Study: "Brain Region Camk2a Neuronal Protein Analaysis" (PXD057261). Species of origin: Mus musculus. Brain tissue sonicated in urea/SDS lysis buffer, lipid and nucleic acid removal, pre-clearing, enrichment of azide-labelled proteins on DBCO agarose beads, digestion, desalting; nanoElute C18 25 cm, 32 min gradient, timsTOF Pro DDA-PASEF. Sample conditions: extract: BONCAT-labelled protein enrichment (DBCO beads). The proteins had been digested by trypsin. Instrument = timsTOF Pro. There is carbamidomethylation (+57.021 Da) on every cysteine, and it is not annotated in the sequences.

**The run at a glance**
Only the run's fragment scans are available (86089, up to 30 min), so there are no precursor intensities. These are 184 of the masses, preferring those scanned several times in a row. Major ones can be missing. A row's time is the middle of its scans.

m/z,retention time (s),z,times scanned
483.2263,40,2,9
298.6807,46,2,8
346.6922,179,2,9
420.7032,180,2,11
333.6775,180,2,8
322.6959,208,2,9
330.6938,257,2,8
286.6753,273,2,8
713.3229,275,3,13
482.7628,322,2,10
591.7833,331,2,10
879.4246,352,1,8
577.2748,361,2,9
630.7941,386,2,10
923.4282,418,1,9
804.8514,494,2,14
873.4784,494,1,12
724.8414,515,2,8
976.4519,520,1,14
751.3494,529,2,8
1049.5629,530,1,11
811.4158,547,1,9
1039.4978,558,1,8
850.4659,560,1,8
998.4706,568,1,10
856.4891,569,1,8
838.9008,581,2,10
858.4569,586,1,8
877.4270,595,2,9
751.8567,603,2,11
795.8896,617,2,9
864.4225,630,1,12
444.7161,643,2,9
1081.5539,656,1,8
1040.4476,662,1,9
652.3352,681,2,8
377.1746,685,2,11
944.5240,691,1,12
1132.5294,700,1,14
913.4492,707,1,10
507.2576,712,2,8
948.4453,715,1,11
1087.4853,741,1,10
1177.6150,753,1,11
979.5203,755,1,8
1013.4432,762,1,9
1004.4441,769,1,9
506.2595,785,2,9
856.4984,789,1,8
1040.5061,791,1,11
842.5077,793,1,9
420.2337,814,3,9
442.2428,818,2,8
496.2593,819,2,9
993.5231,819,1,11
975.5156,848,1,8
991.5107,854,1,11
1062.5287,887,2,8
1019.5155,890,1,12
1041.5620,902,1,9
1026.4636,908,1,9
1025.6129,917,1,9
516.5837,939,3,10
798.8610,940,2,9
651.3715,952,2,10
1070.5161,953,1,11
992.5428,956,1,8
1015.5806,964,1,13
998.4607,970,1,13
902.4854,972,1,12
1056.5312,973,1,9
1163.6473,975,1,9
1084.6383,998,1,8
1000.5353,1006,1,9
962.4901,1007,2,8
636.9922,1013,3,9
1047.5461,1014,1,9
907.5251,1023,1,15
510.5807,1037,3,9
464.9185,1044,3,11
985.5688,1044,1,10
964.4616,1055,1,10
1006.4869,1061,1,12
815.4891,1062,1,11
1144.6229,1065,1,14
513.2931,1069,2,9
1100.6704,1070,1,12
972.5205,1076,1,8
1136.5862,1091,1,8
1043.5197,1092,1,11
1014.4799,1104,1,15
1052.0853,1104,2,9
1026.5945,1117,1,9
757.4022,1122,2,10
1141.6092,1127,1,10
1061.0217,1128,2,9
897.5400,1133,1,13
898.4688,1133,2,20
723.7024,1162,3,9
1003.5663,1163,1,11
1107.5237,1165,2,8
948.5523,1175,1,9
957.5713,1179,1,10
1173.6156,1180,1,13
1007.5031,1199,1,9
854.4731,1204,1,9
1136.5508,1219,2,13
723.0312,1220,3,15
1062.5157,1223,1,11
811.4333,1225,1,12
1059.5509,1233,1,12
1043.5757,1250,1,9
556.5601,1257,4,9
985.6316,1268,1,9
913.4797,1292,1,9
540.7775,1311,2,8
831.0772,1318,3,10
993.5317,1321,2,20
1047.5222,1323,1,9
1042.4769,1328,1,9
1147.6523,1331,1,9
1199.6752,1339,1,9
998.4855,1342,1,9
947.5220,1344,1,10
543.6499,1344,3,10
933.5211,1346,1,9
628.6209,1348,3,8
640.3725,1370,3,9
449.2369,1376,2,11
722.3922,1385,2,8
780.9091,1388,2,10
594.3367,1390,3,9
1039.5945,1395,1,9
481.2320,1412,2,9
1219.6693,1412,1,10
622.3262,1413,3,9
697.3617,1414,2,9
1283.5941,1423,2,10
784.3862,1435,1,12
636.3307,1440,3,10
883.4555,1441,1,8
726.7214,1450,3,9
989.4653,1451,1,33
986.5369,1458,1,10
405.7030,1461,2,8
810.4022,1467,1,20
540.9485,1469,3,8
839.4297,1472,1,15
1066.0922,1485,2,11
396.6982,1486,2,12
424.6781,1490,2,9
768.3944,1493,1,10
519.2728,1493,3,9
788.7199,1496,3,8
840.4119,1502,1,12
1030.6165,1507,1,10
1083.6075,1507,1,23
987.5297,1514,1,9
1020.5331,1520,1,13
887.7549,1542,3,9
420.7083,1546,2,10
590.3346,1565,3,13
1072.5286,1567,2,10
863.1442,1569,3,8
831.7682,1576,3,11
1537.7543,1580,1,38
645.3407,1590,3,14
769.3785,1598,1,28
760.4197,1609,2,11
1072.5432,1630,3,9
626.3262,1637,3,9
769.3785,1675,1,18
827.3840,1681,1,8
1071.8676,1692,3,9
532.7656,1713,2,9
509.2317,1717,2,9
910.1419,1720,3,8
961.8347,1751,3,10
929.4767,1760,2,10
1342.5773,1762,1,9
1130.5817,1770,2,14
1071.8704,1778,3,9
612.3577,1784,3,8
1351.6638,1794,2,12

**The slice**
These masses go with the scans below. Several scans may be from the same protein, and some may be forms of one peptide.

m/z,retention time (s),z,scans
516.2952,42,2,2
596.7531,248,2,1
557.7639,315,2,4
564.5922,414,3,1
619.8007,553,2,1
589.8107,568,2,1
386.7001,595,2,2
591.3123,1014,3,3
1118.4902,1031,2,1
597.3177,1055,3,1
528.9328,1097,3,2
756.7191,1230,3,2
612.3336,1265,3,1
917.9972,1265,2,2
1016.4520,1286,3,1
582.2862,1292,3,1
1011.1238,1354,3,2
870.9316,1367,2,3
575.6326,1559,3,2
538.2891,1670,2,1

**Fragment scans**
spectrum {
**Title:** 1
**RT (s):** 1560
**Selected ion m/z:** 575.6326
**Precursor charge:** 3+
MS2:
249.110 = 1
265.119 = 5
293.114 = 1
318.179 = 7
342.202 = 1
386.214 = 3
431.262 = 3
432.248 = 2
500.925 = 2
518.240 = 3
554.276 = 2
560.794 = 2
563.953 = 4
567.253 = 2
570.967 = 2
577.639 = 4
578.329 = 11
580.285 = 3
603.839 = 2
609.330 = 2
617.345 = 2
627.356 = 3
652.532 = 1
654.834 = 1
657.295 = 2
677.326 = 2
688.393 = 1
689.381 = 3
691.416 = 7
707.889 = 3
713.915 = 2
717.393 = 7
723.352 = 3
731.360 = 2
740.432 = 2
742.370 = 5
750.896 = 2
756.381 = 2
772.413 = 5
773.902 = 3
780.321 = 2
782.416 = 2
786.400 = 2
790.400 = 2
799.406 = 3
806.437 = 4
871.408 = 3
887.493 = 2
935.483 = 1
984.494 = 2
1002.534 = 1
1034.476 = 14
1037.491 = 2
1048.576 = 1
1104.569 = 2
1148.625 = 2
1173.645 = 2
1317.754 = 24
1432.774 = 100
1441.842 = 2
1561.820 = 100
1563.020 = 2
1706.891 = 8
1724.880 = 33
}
Explained peaks:
ion	m/z
y3 +GNK	318.179
y4 +I	431.262
y5 +F	578.329
y6 +L	691.416
y7 +D	806.437
y8 +E	935.483
y9 +L	1048.576
y11 +LR	1317.754
y12 +D	1432.774
y13 +E	1561.820
b2 +YE	293.114
b5 +DLR	677.326
b6 +L	790.400
b8 +ED	1034.476
y12-18^2	707.889
b6-18	772.413
a2	265.119
parent	1724.880
Rank 1: YEDLRLEDLFIGNK
Match confidence: very strong, 99%
Runners-up: none close
Source protein: Nucleoside diphosphate kinase homolog 7 (Nme7, Q9QXL8)

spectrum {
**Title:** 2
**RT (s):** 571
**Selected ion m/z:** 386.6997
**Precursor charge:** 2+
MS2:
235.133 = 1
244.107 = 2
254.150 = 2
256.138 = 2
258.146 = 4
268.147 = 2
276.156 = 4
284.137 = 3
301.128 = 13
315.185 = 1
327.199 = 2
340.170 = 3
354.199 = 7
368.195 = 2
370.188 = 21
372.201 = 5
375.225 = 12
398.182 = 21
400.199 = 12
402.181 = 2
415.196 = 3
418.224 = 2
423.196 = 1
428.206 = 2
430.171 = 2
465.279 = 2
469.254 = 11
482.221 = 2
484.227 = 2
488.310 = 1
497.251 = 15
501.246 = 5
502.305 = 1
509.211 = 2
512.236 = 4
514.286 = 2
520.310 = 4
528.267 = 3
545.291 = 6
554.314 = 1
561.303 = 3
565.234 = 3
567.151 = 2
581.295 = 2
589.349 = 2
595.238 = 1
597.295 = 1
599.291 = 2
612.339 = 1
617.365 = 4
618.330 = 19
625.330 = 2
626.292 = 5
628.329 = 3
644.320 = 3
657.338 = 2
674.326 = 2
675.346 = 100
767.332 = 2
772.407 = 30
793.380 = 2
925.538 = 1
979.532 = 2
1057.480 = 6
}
Explained peaks:
ion	m/z
y2 +EK	276.156
y3 +V	375.225
y4 +W	561.303
y5 +G	618.330
y6 +G	675.346
b4	398.182
b5 +V	497.251
b6 +E	626.292
y2-18	258.146
y6-18	657.338
a4	370.188
a5	469.254
internal GW	244.107
internal GGW	301.128
internal GGWV	400.199
internal WVE	415.196
Rank 1: PGGWVEK
Match confidence: strong, 90%
Runners-up: none close
Source protein: Sodium/potassium-transporting ATPase subunit alpha-3 (Atp1a3, Q6PIC6) (or a close relative)

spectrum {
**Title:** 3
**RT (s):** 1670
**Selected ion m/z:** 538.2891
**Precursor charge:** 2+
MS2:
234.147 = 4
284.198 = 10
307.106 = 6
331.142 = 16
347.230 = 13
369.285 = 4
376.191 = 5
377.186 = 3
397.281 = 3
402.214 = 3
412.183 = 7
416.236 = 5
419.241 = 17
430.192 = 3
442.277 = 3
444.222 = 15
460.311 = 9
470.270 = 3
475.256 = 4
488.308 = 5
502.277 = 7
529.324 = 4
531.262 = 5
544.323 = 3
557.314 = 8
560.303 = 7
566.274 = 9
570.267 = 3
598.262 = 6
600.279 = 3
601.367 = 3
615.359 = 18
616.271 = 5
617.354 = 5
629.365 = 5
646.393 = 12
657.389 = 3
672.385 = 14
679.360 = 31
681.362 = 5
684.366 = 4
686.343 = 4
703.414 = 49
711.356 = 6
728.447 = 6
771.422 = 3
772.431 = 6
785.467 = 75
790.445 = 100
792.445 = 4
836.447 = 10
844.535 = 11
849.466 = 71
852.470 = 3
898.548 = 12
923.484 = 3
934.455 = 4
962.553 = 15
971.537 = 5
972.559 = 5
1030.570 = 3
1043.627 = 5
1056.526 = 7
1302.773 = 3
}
Explained peaks:
ion	m/z
y2 +SK	234.147
y3 +L	347.230
y4 +I	460.311
y5 +W	646.393
y6 +G	703.414
y7 +S	790.445
b5	430.192
b6 +W	616.271
y5-17	629.365
y7-18	772.431
y9-18	972.559
b5-18	412.183
b6-18	598.262
b7-18	711.356
internal SGW	331.142
internal LSGW	444.222
Rank 1: (fo)-GSLSGWILSK
Match confidence: moderate, 80%
Runners-up: none close
Source protein: Calnexin (Canx, P35564), if the peptide is right

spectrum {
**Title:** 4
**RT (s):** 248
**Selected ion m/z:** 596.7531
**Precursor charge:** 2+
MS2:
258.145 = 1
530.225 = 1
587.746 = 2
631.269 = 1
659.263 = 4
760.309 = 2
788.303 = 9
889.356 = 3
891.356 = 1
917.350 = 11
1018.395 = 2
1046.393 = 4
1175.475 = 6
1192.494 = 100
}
Explained peaks:
ion	m/z
b4	530.225
b5 +E	659.263
b6 +E	788.303
b7 +E	917.350
b8 +E	1046.393
y2-18	258.145
y8-18	1018.395
a5	631.269
a6	760.309
a7	889.356
parent-18^2	587.746
parent	1192.494
Rank 1: RDEEEEEEK
Match confidence: very strong, 99%
Runners-up: none close
Source protein: Calnexin (Canx, P35564)

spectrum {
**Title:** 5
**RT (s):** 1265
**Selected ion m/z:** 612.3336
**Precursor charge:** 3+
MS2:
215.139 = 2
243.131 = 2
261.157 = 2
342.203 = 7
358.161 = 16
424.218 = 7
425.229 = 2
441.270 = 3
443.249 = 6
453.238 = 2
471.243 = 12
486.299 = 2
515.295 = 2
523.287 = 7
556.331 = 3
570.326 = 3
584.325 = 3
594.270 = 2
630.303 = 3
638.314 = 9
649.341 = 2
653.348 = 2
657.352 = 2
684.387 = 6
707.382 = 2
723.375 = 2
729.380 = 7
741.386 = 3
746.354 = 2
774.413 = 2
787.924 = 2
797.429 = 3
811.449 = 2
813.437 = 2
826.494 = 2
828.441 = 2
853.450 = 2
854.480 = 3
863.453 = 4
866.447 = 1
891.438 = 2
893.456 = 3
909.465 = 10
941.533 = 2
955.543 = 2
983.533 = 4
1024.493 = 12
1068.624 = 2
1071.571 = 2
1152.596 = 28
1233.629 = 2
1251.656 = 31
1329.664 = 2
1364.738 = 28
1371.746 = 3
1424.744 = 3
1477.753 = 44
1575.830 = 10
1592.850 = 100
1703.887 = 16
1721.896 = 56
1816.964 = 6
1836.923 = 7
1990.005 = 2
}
Explained peaks:
ion	m/z
y2 +NK	261.157
y3 +Y	424.218
y4 +V	523.287
y5 +D	638.314
y8 +GLT	909.465
y9 +D	1024.493
y10 +K	1152.596
y11 +V	1251.656
y12 +I	1364.738
y14 +DL	1592.850
y15 +E	1721.896
b2 +LE	243.131
b3 +D	358.161
b4 +L	471.243
b5 +I	584.325
b9	983.533
b14^2	787.924
y14-17	1575.830
y15-18	1703.887
b4-18	453.238
a2	215.139
a4	443.249
a5	556.331
a9	955.543
internal DLI	342.203
internal DLIV	441.270
Rank 1: LEDLIVKDGLTDVYNK
Match confidence: very strong, 99%
Runners-up: none close
Source protein: Acetyl-CoA acetyltransferase, mitochondrial (Acat1, Q8QZT1)

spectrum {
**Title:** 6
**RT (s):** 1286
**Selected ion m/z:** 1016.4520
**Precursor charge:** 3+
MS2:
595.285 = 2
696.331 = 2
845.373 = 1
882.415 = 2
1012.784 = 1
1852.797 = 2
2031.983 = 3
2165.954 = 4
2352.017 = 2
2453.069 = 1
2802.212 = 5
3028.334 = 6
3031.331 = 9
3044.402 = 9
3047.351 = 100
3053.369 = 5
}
Explained peaks: none
Rank 1: unknown

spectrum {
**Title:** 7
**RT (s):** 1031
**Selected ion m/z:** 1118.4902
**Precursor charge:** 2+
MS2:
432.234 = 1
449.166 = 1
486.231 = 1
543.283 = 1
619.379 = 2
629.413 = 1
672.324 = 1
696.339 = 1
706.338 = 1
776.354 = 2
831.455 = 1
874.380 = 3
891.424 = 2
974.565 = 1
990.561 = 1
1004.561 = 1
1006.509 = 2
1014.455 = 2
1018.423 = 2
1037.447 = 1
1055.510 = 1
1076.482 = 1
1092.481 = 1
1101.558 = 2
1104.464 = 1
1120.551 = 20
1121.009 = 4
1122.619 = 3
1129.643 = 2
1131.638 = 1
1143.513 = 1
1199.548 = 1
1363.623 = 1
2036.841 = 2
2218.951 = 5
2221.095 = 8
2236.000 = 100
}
Explained peaks:
ion	m/z
y5	696.339
y7 +QW(kyn)	1014.455
y9 +GQ	1199.548
y16^2	1018.423
b5	543.283
b6 +E	672.324
b8 +DS	874.380
b9 +Y	1037.447
parent	2236.000
Rank 1: TVNDLEDSYGQQW(kyn)TYEQR
Match confidence: weak, 40%
Runners-up: none close
Source protein: Sodium/potassium-transporting ATPase subunit alpha-3 (Atp1a3, Q6PIC6), if the peptide is right

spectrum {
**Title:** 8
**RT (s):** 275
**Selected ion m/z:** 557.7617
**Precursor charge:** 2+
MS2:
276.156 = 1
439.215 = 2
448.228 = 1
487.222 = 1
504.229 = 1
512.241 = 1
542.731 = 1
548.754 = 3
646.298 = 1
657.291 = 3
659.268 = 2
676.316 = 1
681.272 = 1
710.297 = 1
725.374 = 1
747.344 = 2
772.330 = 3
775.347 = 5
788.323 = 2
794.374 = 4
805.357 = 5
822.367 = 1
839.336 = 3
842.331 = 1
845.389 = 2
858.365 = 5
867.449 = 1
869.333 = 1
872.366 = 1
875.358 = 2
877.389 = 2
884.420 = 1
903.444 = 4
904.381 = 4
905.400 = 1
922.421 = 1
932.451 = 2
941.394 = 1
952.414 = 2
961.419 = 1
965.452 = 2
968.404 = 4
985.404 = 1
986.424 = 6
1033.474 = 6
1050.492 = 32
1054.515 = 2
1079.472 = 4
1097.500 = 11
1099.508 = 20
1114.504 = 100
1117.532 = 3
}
Explained peaks:
ion	m/z
y3 +EYK	439.215
y5 +AM(ox)	657.291
y7 +SN	858.365
y8 +Q	986.424
b6	676.316
b7 +E	805.357
b8 +Y	968.404
y8-64	922.421
b5-17	512.241
b7-17	788.323
parent-18^2	548.754
Rank 1: KQSNAM(ox)EYK
Match confidence: strong, 90%
Runners-up: none close
Source protein: Calnexin (Canx, P35564)

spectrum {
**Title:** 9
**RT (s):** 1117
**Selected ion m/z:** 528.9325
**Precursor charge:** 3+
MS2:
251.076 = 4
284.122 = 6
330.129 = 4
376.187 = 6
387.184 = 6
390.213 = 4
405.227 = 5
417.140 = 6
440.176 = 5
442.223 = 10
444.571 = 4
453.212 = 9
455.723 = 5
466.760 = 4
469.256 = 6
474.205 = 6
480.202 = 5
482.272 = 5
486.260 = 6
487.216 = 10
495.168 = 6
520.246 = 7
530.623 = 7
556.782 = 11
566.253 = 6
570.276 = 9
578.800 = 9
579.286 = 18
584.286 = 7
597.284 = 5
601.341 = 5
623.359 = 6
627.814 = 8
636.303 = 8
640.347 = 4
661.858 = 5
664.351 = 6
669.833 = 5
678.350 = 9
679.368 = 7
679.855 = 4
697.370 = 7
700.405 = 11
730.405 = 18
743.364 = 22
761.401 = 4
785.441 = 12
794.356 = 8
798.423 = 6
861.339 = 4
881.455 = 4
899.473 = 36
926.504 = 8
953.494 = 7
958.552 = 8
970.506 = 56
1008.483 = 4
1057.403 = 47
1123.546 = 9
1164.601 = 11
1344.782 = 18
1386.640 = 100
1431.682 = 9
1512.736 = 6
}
Explained peaks:
ion	m/z
y7	785.441
y8 +N	899.473
y9 +A	970.506
y10^2 +W	578.800
y11^2 +D	636.303
y12 +D	1386.640
y13^2 +V	743.364
y8-18	881.455
y9-17	953.494
y10-17^2	570.276
internal VDD	330.129
internal DDW	417.140
Rank 1: VVDDWAND(-h2o)GWGLKK
Match confidence: strong, 85%
Runners-up: none close
Source protein: Calnexin (Canx, P35564)

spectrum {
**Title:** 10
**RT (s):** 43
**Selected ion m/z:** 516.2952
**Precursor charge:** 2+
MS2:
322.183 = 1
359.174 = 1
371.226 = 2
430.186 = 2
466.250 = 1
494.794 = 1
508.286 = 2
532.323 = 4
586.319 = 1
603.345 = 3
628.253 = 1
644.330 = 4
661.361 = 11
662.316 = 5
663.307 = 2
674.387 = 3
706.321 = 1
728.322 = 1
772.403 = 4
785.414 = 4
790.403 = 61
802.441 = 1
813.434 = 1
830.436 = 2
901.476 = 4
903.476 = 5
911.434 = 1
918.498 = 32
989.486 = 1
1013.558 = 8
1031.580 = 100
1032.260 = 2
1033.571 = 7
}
Explained peaks:
ion	m/z
y4	532.323
y5 +E	661.361
y6 +E	790.403
y7 +K	918.498
b3 +LKE	371.226
y5-17	644.330
y7-17	901.476
parent	1031.580
Rank 1: LKEEQTRK
Match confidence: very strong, 98%
Runners-up: none close
Source protein: Serine/threonine-protein kinase TAO1 (Taok1, Q5F2E8) (or a close relative)

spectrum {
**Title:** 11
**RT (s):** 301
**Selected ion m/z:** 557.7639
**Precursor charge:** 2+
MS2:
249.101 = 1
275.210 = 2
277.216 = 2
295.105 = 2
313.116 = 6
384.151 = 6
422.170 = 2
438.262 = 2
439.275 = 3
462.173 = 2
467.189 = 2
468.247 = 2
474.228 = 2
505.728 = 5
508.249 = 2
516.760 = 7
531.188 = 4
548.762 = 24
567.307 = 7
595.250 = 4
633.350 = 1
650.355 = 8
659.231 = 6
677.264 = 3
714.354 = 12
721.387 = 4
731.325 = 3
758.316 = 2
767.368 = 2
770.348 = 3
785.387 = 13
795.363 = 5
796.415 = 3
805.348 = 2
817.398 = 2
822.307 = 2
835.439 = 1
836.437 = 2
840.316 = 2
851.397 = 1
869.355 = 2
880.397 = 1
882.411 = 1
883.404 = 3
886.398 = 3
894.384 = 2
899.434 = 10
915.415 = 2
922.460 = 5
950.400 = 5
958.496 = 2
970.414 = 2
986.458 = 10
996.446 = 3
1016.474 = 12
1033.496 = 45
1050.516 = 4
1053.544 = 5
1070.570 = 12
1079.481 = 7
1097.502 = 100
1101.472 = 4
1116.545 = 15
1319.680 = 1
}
Explained peaks:
ion	m/z
y2 +KK	275.210
y4 +EY	567.307
y5 +M(ox)	714.354
y6 +A	785.387
y7 +N	899.434
y8 +S	986.458
b6	677.264
b7 +Y	840.316
y5-64	650.355
y6-64	721.387
y6-18	767.368
y7-64	835.439
y7-17	882.411
y8-64	922.460
b3-17	313.116
b4-17	384.151
b5-17	531.188
b7-18	822.307
b8-18	950.400
parent-18^2	548.762
Rank 1: QSNAM(ox)EYKK
Match confidence: very strong, 99%
Runners-up: none close
Source protein: Calnexin (Canx, P35564)

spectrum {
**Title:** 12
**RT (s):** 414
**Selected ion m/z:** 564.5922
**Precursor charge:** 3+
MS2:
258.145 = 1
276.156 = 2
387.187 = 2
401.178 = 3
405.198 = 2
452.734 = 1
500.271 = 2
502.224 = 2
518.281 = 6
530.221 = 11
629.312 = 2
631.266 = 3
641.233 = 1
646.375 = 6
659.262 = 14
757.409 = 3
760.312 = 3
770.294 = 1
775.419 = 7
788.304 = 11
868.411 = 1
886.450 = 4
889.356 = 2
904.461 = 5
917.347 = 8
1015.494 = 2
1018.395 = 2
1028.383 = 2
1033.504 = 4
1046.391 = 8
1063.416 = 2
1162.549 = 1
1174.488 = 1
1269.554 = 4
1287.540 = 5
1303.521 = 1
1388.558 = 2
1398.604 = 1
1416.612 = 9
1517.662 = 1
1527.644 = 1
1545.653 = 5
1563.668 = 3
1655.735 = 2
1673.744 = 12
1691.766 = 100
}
Relative to scan 4, this peptide measures about 499.26 Da heavier. The peaks in common include scan 4's b4, b5, b6, b7 and b8.
Explained peaks:
ion	m/z
y2 +EK	276.156
y3 +E	405.198
y4 +L	518.281
y5 +K	646.375
y6 +E	775.419
y7 +E	904.461
y7^2	452.734
y8 +E	1033.504
y9 +E	1162.549
b3 +RDE	401.178
b4 +E	530.221
b5 +E	659.262
b6 +E	788.304
b7 +E	917.347
b8 +E	1046.391
b9 +K	1174.488
b11 +LE	1416.612
b12 +E	1545.653
y2-18	258.145
y3-18	387.187
y4-18	500.271
y6-18	757.409
y7-18	886.450
y8-18	1015.494
b6-18	770.294
b8-18	1028.383
b10-18	1269.554
b11-18	1398.604
b12-18	1527.644
a4	502.224
a5	631.266
a6	760.312
a7	889.356
a8	1018.395
a12	1517.662
parent	1691.766
Rank 1: RDEEEEEEKLEEK
Match confidence: very strong, 99%
Runners-up: none close
Source protein: Calnexin (Canx, P35564)

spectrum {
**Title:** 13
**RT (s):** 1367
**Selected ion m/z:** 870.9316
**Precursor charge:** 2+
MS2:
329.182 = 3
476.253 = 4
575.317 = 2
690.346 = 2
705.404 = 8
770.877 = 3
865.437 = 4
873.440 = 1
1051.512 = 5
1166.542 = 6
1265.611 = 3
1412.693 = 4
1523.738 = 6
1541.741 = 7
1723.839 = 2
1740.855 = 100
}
Explained peaks:
ion	m/z
y7	705.404
y8 +C	865.437
y9 +W	1051.512
y10 +D	1166.542
y11 +V	1265.611
y12 +F	1412.693
y13^2 +Q	770.877
b3 +SIQ	329.182
b4 +F	476.253
b5 +V	575.317
b6 +D	690.346
y13-17	1523.738
parent	1740.855
Rank 1: SIQFVDWCPTGFKVG
Match confidence: very strong, 99%
Runners-up: none close
Source protein: Tubulin alpha-1B chain (Tuba1b, P05213) (or a close relative)

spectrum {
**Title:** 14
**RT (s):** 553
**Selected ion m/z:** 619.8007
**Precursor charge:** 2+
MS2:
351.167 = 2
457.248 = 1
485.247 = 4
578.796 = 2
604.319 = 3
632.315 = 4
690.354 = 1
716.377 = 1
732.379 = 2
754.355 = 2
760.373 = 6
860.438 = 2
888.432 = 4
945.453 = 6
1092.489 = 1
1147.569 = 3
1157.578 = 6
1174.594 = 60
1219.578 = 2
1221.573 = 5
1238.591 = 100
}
Explained peaks:
ion	m/z
y3 +GM(ox)K	351.167
y6 +FQQ	754.355
b4	485.247
b5 +F	632.315
b6 +Q	760.373
b7 +Q	888.432
b8 +G	945.453
b9 +M(ox)	1092.489
y6-64	690.354
a4	457.248
a5	604.319
a6	732.379
a7	860.438
parent	1238.591
Rank 1: (fo)-RNSVFQQGM(ox)K
Match confidence: very weak, 30%
Runners-up: RNS(fo)VFQQGM(ox)K (very weak, 5%)
Source protein: Sodium/potassium-transporting ATPase subunit alpha-3 (Atp1a3, Q6PIC6) (or a close relative), if the peptide is right

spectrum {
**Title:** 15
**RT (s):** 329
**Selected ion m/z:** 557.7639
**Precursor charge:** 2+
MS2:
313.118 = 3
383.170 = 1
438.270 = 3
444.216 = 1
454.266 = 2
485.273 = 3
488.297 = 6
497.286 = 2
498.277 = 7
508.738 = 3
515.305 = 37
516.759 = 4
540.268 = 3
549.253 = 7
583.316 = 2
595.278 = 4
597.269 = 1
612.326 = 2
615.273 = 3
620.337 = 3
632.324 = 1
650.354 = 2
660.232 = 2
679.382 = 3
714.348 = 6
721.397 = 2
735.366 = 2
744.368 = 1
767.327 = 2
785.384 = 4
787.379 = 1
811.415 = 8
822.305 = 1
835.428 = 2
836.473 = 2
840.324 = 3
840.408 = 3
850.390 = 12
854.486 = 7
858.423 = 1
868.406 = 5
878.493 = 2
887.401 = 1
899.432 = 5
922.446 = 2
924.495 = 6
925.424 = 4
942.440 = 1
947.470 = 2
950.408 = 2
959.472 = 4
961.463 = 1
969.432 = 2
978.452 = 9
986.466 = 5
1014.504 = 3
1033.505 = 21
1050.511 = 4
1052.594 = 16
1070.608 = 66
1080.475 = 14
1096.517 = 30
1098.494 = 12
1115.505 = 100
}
Same precursor as scan 11 and at about the same time. Shared peaks include that scan's b7, y5, y6, y7 and y8.
Explained peaks:
ion	m/z
y3 +YKK	438.270
y5 +M(ox)E	714.348
y6 +A	785.384
y7 +N	899.432
y8 +S	986.466
b7	840.324
y5-64	650.354
y7-64	835.428
y8-17	969.432
b3-17	313.118
b4-18	383.170
b6-17	660.232
b7-18	822.305
b8-18	950.408
parent-17^2	549.253
Rank 1: QSNAM(ox)EYKK
Match confidence: strong, 90%
Runners-up: none close
Source protein: Calnexin (Canx, P35564)

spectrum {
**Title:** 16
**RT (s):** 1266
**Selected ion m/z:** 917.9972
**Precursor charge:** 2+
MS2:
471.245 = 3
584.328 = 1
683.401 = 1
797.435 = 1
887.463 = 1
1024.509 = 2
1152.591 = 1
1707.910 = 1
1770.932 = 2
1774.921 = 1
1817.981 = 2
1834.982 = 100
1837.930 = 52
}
The same neutral mass as scan 5, in a different charge state and at about the same time. Shared peaks include scan 5's b4, b5, y9 and y10.
Explained peaks:
ion	m/z
y9	1024.509
y10 +K	1152.591
b4	471.245
b5 +I	584.328
b6 +V	683.401
parent	1834.982
Rank 1: LEDLIVKDGLTDVYNK
Match confidence: strong, 90%
Runners-up: none close
Source protein: Acetyl-CoA acetyltransferase, mitochondrial (Acat1, Q8QZT1)

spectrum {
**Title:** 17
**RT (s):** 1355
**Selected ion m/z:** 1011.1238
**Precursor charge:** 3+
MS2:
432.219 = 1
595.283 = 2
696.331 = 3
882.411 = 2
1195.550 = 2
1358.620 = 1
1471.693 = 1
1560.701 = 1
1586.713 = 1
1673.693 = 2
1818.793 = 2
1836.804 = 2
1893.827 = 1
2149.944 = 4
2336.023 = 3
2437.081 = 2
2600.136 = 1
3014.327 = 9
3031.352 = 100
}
Explained peaks:
ion	m/z
y3 +EQR	432.219
y4 +Y	595.283
y5 +T	696.331
y6 +W	882.411
y9 +GQQ	1195.550
y10 +Y	1358.620
b12	1471.693
b13 +D	1586.713
b15 +SY	1836.804
b16 +G	1893.827
b18 +QQ	2149.944
b19 +W	2336.023
b20 +T	2437.081
b21 +Y	2600.136
b15-18	1818.793
parent	3031.352
Rank 1: LNWDDRTVNDLEDSYGQQWTYEQR
Match confidence: strong, 90%
Runners-up: none close
Source protein: Sodium/potassium-transporting ATPase subunit alpha-3 (Atp1a3, Q6PIC6)

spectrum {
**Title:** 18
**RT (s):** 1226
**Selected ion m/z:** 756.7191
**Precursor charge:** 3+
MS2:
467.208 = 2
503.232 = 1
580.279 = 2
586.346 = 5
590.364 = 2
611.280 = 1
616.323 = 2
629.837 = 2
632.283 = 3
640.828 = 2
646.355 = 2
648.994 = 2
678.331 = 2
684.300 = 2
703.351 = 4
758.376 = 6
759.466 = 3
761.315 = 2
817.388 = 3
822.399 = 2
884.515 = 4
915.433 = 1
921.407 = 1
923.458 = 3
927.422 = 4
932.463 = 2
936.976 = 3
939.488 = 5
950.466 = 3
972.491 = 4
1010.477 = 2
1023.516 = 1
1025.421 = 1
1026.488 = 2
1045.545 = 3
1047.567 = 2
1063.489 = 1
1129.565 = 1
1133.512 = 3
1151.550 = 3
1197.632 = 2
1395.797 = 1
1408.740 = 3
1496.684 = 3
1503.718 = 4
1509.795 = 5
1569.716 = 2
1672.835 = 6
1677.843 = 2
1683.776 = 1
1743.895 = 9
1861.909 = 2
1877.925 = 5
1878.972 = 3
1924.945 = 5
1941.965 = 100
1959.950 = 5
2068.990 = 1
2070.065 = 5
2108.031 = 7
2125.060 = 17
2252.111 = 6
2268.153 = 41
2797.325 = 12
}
Explained peaks:
ion	m/z
y4	586.346
y7 +QGI	884.515
y8 +Y	1047.567
y10^2 +PN	629.837
b8	1010.477
b13	1569.716
b11-17^2	684.300
Rank 1: (fo)-WKPPMIDNPNYQGIWKPR
Match confidence: very weak, 30%
Runners-up: none close
Source protein: Calnexin (Canx, P35564), if the peptide is right

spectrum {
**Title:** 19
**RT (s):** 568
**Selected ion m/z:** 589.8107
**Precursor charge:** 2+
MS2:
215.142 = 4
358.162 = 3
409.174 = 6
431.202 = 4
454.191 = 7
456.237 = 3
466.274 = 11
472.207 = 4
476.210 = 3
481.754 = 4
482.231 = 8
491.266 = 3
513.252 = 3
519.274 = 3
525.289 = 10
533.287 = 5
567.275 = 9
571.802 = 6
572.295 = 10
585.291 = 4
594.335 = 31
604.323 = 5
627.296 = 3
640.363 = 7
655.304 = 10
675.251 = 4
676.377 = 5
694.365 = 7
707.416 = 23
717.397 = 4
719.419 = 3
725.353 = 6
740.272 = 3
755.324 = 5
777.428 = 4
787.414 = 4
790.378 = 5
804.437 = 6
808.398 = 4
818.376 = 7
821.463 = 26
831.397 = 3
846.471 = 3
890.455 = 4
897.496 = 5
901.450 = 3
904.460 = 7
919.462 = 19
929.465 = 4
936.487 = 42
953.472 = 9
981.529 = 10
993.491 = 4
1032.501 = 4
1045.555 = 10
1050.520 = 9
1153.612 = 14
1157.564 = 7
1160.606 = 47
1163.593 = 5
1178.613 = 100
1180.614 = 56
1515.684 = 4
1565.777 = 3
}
Explained peaks:
ion	m/z
y3 +YRK	466.274
y4 +Q	594.335
y5 +L	707.416
y6 +N	821.463
y7 +D	936.487
y8^2 +L	525.289
b3 +ELD	358.162
b4 +N	472.207
b5 +L	585.291
b8 +QYR	1032.501
y6-17	804.437
y7-17	919.462
b4-18	454.191
b5-18	567.275
a2	215.142
parent	1178.613
Rank 1: ELDNLQYRK
Match confidence: very strong, 99%
Runners-up: none close
Source protein: Serine/threonine-protein kinase TAO1 (Taok1, Q5F2E8) (or a close relative)

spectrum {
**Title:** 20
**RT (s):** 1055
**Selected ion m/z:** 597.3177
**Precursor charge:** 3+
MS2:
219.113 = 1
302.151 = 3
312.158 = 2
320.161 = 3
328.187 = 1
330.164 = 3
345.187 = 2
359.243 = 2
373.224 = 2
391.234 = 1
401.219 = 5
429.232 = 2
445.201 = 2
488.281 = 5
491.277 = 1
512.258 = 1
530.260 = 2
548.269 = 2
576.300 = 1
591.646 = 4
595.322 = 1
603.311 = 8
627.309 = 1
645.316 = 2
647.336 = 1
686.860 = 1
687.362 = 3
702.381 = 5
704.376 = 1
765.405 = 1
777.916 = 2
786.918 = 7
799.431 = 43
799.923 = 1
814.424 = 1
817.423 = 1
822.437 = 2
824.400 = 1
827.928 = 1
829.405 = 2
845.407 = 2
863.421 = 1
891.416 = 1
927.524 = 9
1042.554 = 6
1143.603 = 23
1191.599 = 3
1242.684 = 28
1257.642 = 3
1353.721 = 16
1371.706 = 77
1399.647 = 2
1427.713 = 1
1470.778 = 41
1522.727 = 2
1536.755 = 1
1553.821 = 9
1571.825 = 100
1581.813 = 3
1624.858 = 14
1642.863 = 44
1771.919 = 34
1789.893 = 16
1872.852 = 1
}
Explained peaks:
ion	m/z
y3 +ALR	359.243
y4 +E	488.281
y5 +D	603.311
y6 +V	702.381
y7 +P	799.431
y8 +K	927.524
y9 +D	1042.554
y10 +T	1143.603
y11 +V	1242.684
y12 +E	1371.706
y13 +V	1470.778
y14 +T	1571.825
y15 +A	1642.863
b2 +FA	219.113
b3 +T	320.161
b5 +VE	548.269
b6 +V	647.336
b8 +TD	863.421
y12-18	1353.721
y14-18	1553.821
y14-17^2	777.916
y15-18	1624.858
b3-18	302.151
b4-18	401.219
b5-18	530.260
b8-18	845.407
parent-17^3	591.646
internal PVD	312.158
internal VEV	328.187
internal TVE	330.164
internal TVEV	429.232
Rank 1: FATVEVTDKPVDEALR
Match confidence: very strong, 99%
Runners-up: none close
Source protein: Heme-binding protein 1 (Hebp1, Q9R257)

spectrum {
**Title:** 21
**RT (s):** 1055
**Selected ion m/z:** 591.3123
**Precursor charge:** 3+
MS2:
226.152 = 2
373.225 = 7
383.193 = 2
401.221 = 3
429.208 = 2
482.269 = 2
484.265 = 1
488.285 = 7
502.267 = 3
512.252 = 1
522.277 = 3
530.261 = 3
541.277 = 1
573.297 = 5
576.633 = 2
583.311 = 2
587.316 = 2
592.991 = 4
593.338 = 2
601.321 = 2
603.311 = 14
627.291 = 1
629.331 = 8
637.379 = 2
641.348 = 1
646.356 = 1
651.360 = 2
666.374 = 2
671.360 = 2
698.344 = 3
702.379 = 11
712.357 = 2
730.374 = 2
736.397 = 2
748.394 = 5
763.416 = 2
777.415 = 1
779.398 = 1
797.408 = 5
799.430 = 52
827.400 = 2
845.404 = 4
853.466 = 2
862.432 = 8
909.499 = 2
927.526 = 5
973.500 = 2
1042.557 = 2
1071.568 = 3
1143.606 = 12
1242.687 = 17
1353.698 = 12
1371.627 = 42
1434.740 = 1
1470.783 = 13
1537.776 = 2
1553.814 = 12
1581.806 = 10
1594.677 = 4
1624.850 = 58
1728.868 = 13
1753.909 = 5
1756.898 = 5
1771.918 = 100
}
Relative to scan 20, the neutral mass is about 18.02 Da lighter. Shared peaks include that scan's y5, y6, y7, y8, y9, y10, y11 and y13. Shifted by that mass: scan 20's b5 to 530.261, b6 to 629.331, b8 to 845.404, y14 to 1553.814, y15 to 1624.850.
Explained peaks:
ion	m/z
y4	488.285
y5 +D	603.311
y6 +V	702.379
y7 +P	799.430
y8 +K	927.526
y9 +D	1042.557
y10 +T	1143.606
y11 +V	1242.687
y13 +VE	1470.783
y14 +T(-h2o)	1553.814
y14^2	777.415
y15 +A	1624.850
b4	401.221
b5 +E	530.261
b6 +V	629.331
b7 +T	730.374
b8 +D	845.404
b9 +K	973.500
y12-18	1353.698
b5-18	512.252
b8-18	827.400
b13-18^2	698.344
a4	373.225
a5	502.267
parent	1771.918
internal AT(-h2o)VE	383.193
Rank 1: FAT(-h2o)VEVTDKPVDEALR
Match confidence: moderate, 70%
Runners-up: FATVE(-h2o)VTDKPVDEALR (very weak, 15%)
Source protein: Heme-binding protein 1 (Hebp1, Q9R257)

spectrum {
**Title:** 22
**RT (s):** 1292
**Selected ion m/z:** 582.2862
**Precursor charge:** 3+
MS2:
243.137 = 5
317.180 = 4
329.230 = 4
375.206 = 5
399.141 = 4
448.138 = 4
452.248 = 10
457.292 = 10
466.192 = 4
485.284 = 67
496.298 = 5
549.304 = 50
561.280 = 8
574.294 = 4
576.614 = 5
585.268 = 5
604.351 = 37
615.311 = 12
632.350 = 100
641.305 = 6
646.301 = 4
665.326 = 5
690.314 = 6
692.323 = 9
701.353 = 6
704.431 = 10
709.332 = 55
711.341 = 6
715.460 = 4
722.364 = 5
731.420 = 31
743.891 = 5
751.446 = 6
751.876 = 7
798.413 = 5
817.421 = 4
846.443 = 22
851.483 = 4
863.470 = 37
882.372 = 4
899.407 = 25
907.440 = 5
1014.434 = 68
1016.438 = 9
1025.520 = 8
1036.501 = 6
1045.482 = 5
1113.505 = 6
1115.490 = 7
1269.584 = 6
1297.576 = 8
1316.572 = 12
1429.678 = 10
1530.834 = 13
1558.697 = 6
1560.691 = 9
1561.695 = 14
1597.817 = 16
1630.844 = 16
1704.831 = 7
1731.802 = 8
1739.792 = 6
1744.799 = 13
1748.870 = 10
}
Explained peaks:
ion	m/z
y4	452.248
y5 +P	549.304
y6 +C	709.332
y7 +W(kyn)	899.407
y8 +D	1014.434
y9 +V	1113.505
b4	485.284
b5 +F	632.350
b6 +V	731.420
b7 +D	846.443
y7-17	882.372
a3	329.230
parent-17^3	576.614
Rank 1: RSIQFVDW(kyn)CPTGFK
Match confidence: strong, 90%
Runners-up: none close
Source protein: Tubulin alpha-1B chain (Tuba1b, P05213) (or a close relative)

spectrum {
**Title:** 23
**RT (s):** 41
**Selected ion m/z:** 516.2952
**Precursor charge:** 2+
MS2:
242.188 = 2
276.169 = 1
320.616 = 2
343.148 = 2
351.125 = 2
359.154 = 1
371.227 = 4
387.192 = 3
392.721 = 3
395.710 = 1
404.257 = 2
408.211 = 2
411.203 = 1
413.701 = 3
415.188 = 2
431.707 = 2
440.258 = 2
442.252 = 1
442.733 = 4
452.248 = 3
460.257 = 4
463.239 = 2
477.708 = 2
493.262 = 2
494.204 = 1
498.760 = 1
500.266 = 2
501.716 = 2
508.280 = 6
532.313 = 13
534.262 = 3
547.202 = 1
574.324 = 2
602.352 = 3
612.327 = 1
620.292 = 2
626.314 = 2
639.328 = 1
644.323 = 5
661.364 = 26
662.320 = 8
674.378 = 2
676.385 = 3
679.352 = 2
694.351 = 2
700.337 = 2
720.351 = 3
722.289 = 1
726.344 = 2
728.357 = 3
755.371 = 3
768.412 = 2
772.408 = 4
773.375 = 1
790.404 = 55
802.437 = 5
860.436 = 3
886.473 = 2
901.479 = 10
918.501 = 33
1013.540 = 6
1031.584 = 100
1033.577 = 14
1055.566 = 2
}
The same precursor as scan 10 and at about the same time. Recurring here: scan 10's b3, y4, y5, y6 and y7.
Explained peaks:
ion	m/z
y3 +TRK	404.257
y4 +Q	532.313
y5 +E	661.364
y6 +E	790.404
y6^2	395.710
y7 +K	918.501
b2 +LK	242.188
b3 +E	371.227
b4 +E	500.266
y6-18	772.408
y6-17	773.375
y6-17^2	387.192
y7-17	901.479
parent	1031.584
internal EQT	359.154
Rank 1: LKEEQTRK
Match confidence: very strong, 98%
Runners-up: none close
Source protein: Serine/threonine-protein kinase TAO1 (Taok1, Q5F2E8) (or a close relative)

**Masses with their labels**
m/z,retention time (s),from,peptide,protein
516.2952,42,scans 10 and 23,LKEEQTRK,Taok1 (or a close relative)
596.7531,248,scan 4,RDEEEEEEK,Canx
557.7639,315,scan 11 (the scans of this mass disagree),QSNAM(ox)EYKK,Canx
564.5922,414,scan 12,RDEEEEEEKLEEK,Canx
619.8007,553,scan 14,(fo)-RNSVFQQGM(ox)K (only a guess),"Atp1a3 (or a close relative), if the peptide is right"
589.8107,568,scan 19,ELDNLQYRK,Taok1 (or a close relative)
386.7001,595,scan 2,PGGWVEK,Atp1a3 (or a close relative)
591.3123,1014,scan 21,FAT(-h2o)VEVTDKPVDEALR (site uncertain),Hebp1
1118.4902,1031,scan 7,TVNDLEDSYGQQW(kyn)TYEQR (only a guess),"Atp1a3, if the peptide is right"
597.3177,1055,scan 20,FATVEVTDKPVDEALR,Hebp1
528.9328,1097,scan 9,VVDDWAND(-h2o)GWGLKK,Canx
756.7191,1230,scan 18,(fo)-WKPPMIDNPNYQGIWKPR (only a guess),"Canx, if the peptide is right"
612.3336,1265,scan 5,LEDLIVKDGLTDVYNK,Acat1
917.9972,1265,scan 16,LEDLIVKDGLTDVYNK,Acat1
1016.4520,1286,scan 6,unassigned,-
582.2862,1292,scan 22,RSIQFVDW(kyn)CPTGFK,Tuba1b (or a close relative)
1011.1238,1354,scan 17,LNWDDRTVNDLEDSYGQQWTYEQR,Atp1a3
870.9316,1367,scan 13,SIQFVDWCPTGFKVG,Tuba1b (or a close relative)
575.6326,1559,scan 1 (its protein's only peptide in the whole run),YEDLRLEDLFIGNK,Nme7 (rests on one peptide)
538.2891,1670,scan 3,(fo)-GSLSGWILSK (uncertain),"Canx, if the peptide is right"

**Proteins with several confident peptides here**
- Scans 2 and 17: 2 peptides of Sodium/potassium-transporting ATPase subunit alpha-3 (Atp1a3, Q6PIC6). These scans cover residues 878-901 and 1003-1009 of its 1013 residues. 1 of the peptides could also come from a close relative. Scans 7 and 14 may belong here too.
- Scans 4, 8, 9, 11, 12 and 15: 5 peptides of Calnexin (Canx, P35564). These scans cover residues 447-460, 508-517 and 538-550 of its 591 residues. Scans 3 and 18 may belong here too.
- Scans 10, 19 and 23: 2 peptides of Serine/threonine-protein kinase TAO1 (Taok1, Q5F2E8). These scans cover residues 303-311 and 760-767 of its 1001 residues. Each could also come from a close relative.
- Scans 13 and 22: 2 peptides of Tubulin alpha-1B chain (Tuba1b, P05213). These scans cover residues 339-354 of its 451 residues. Each could also come from a close relative.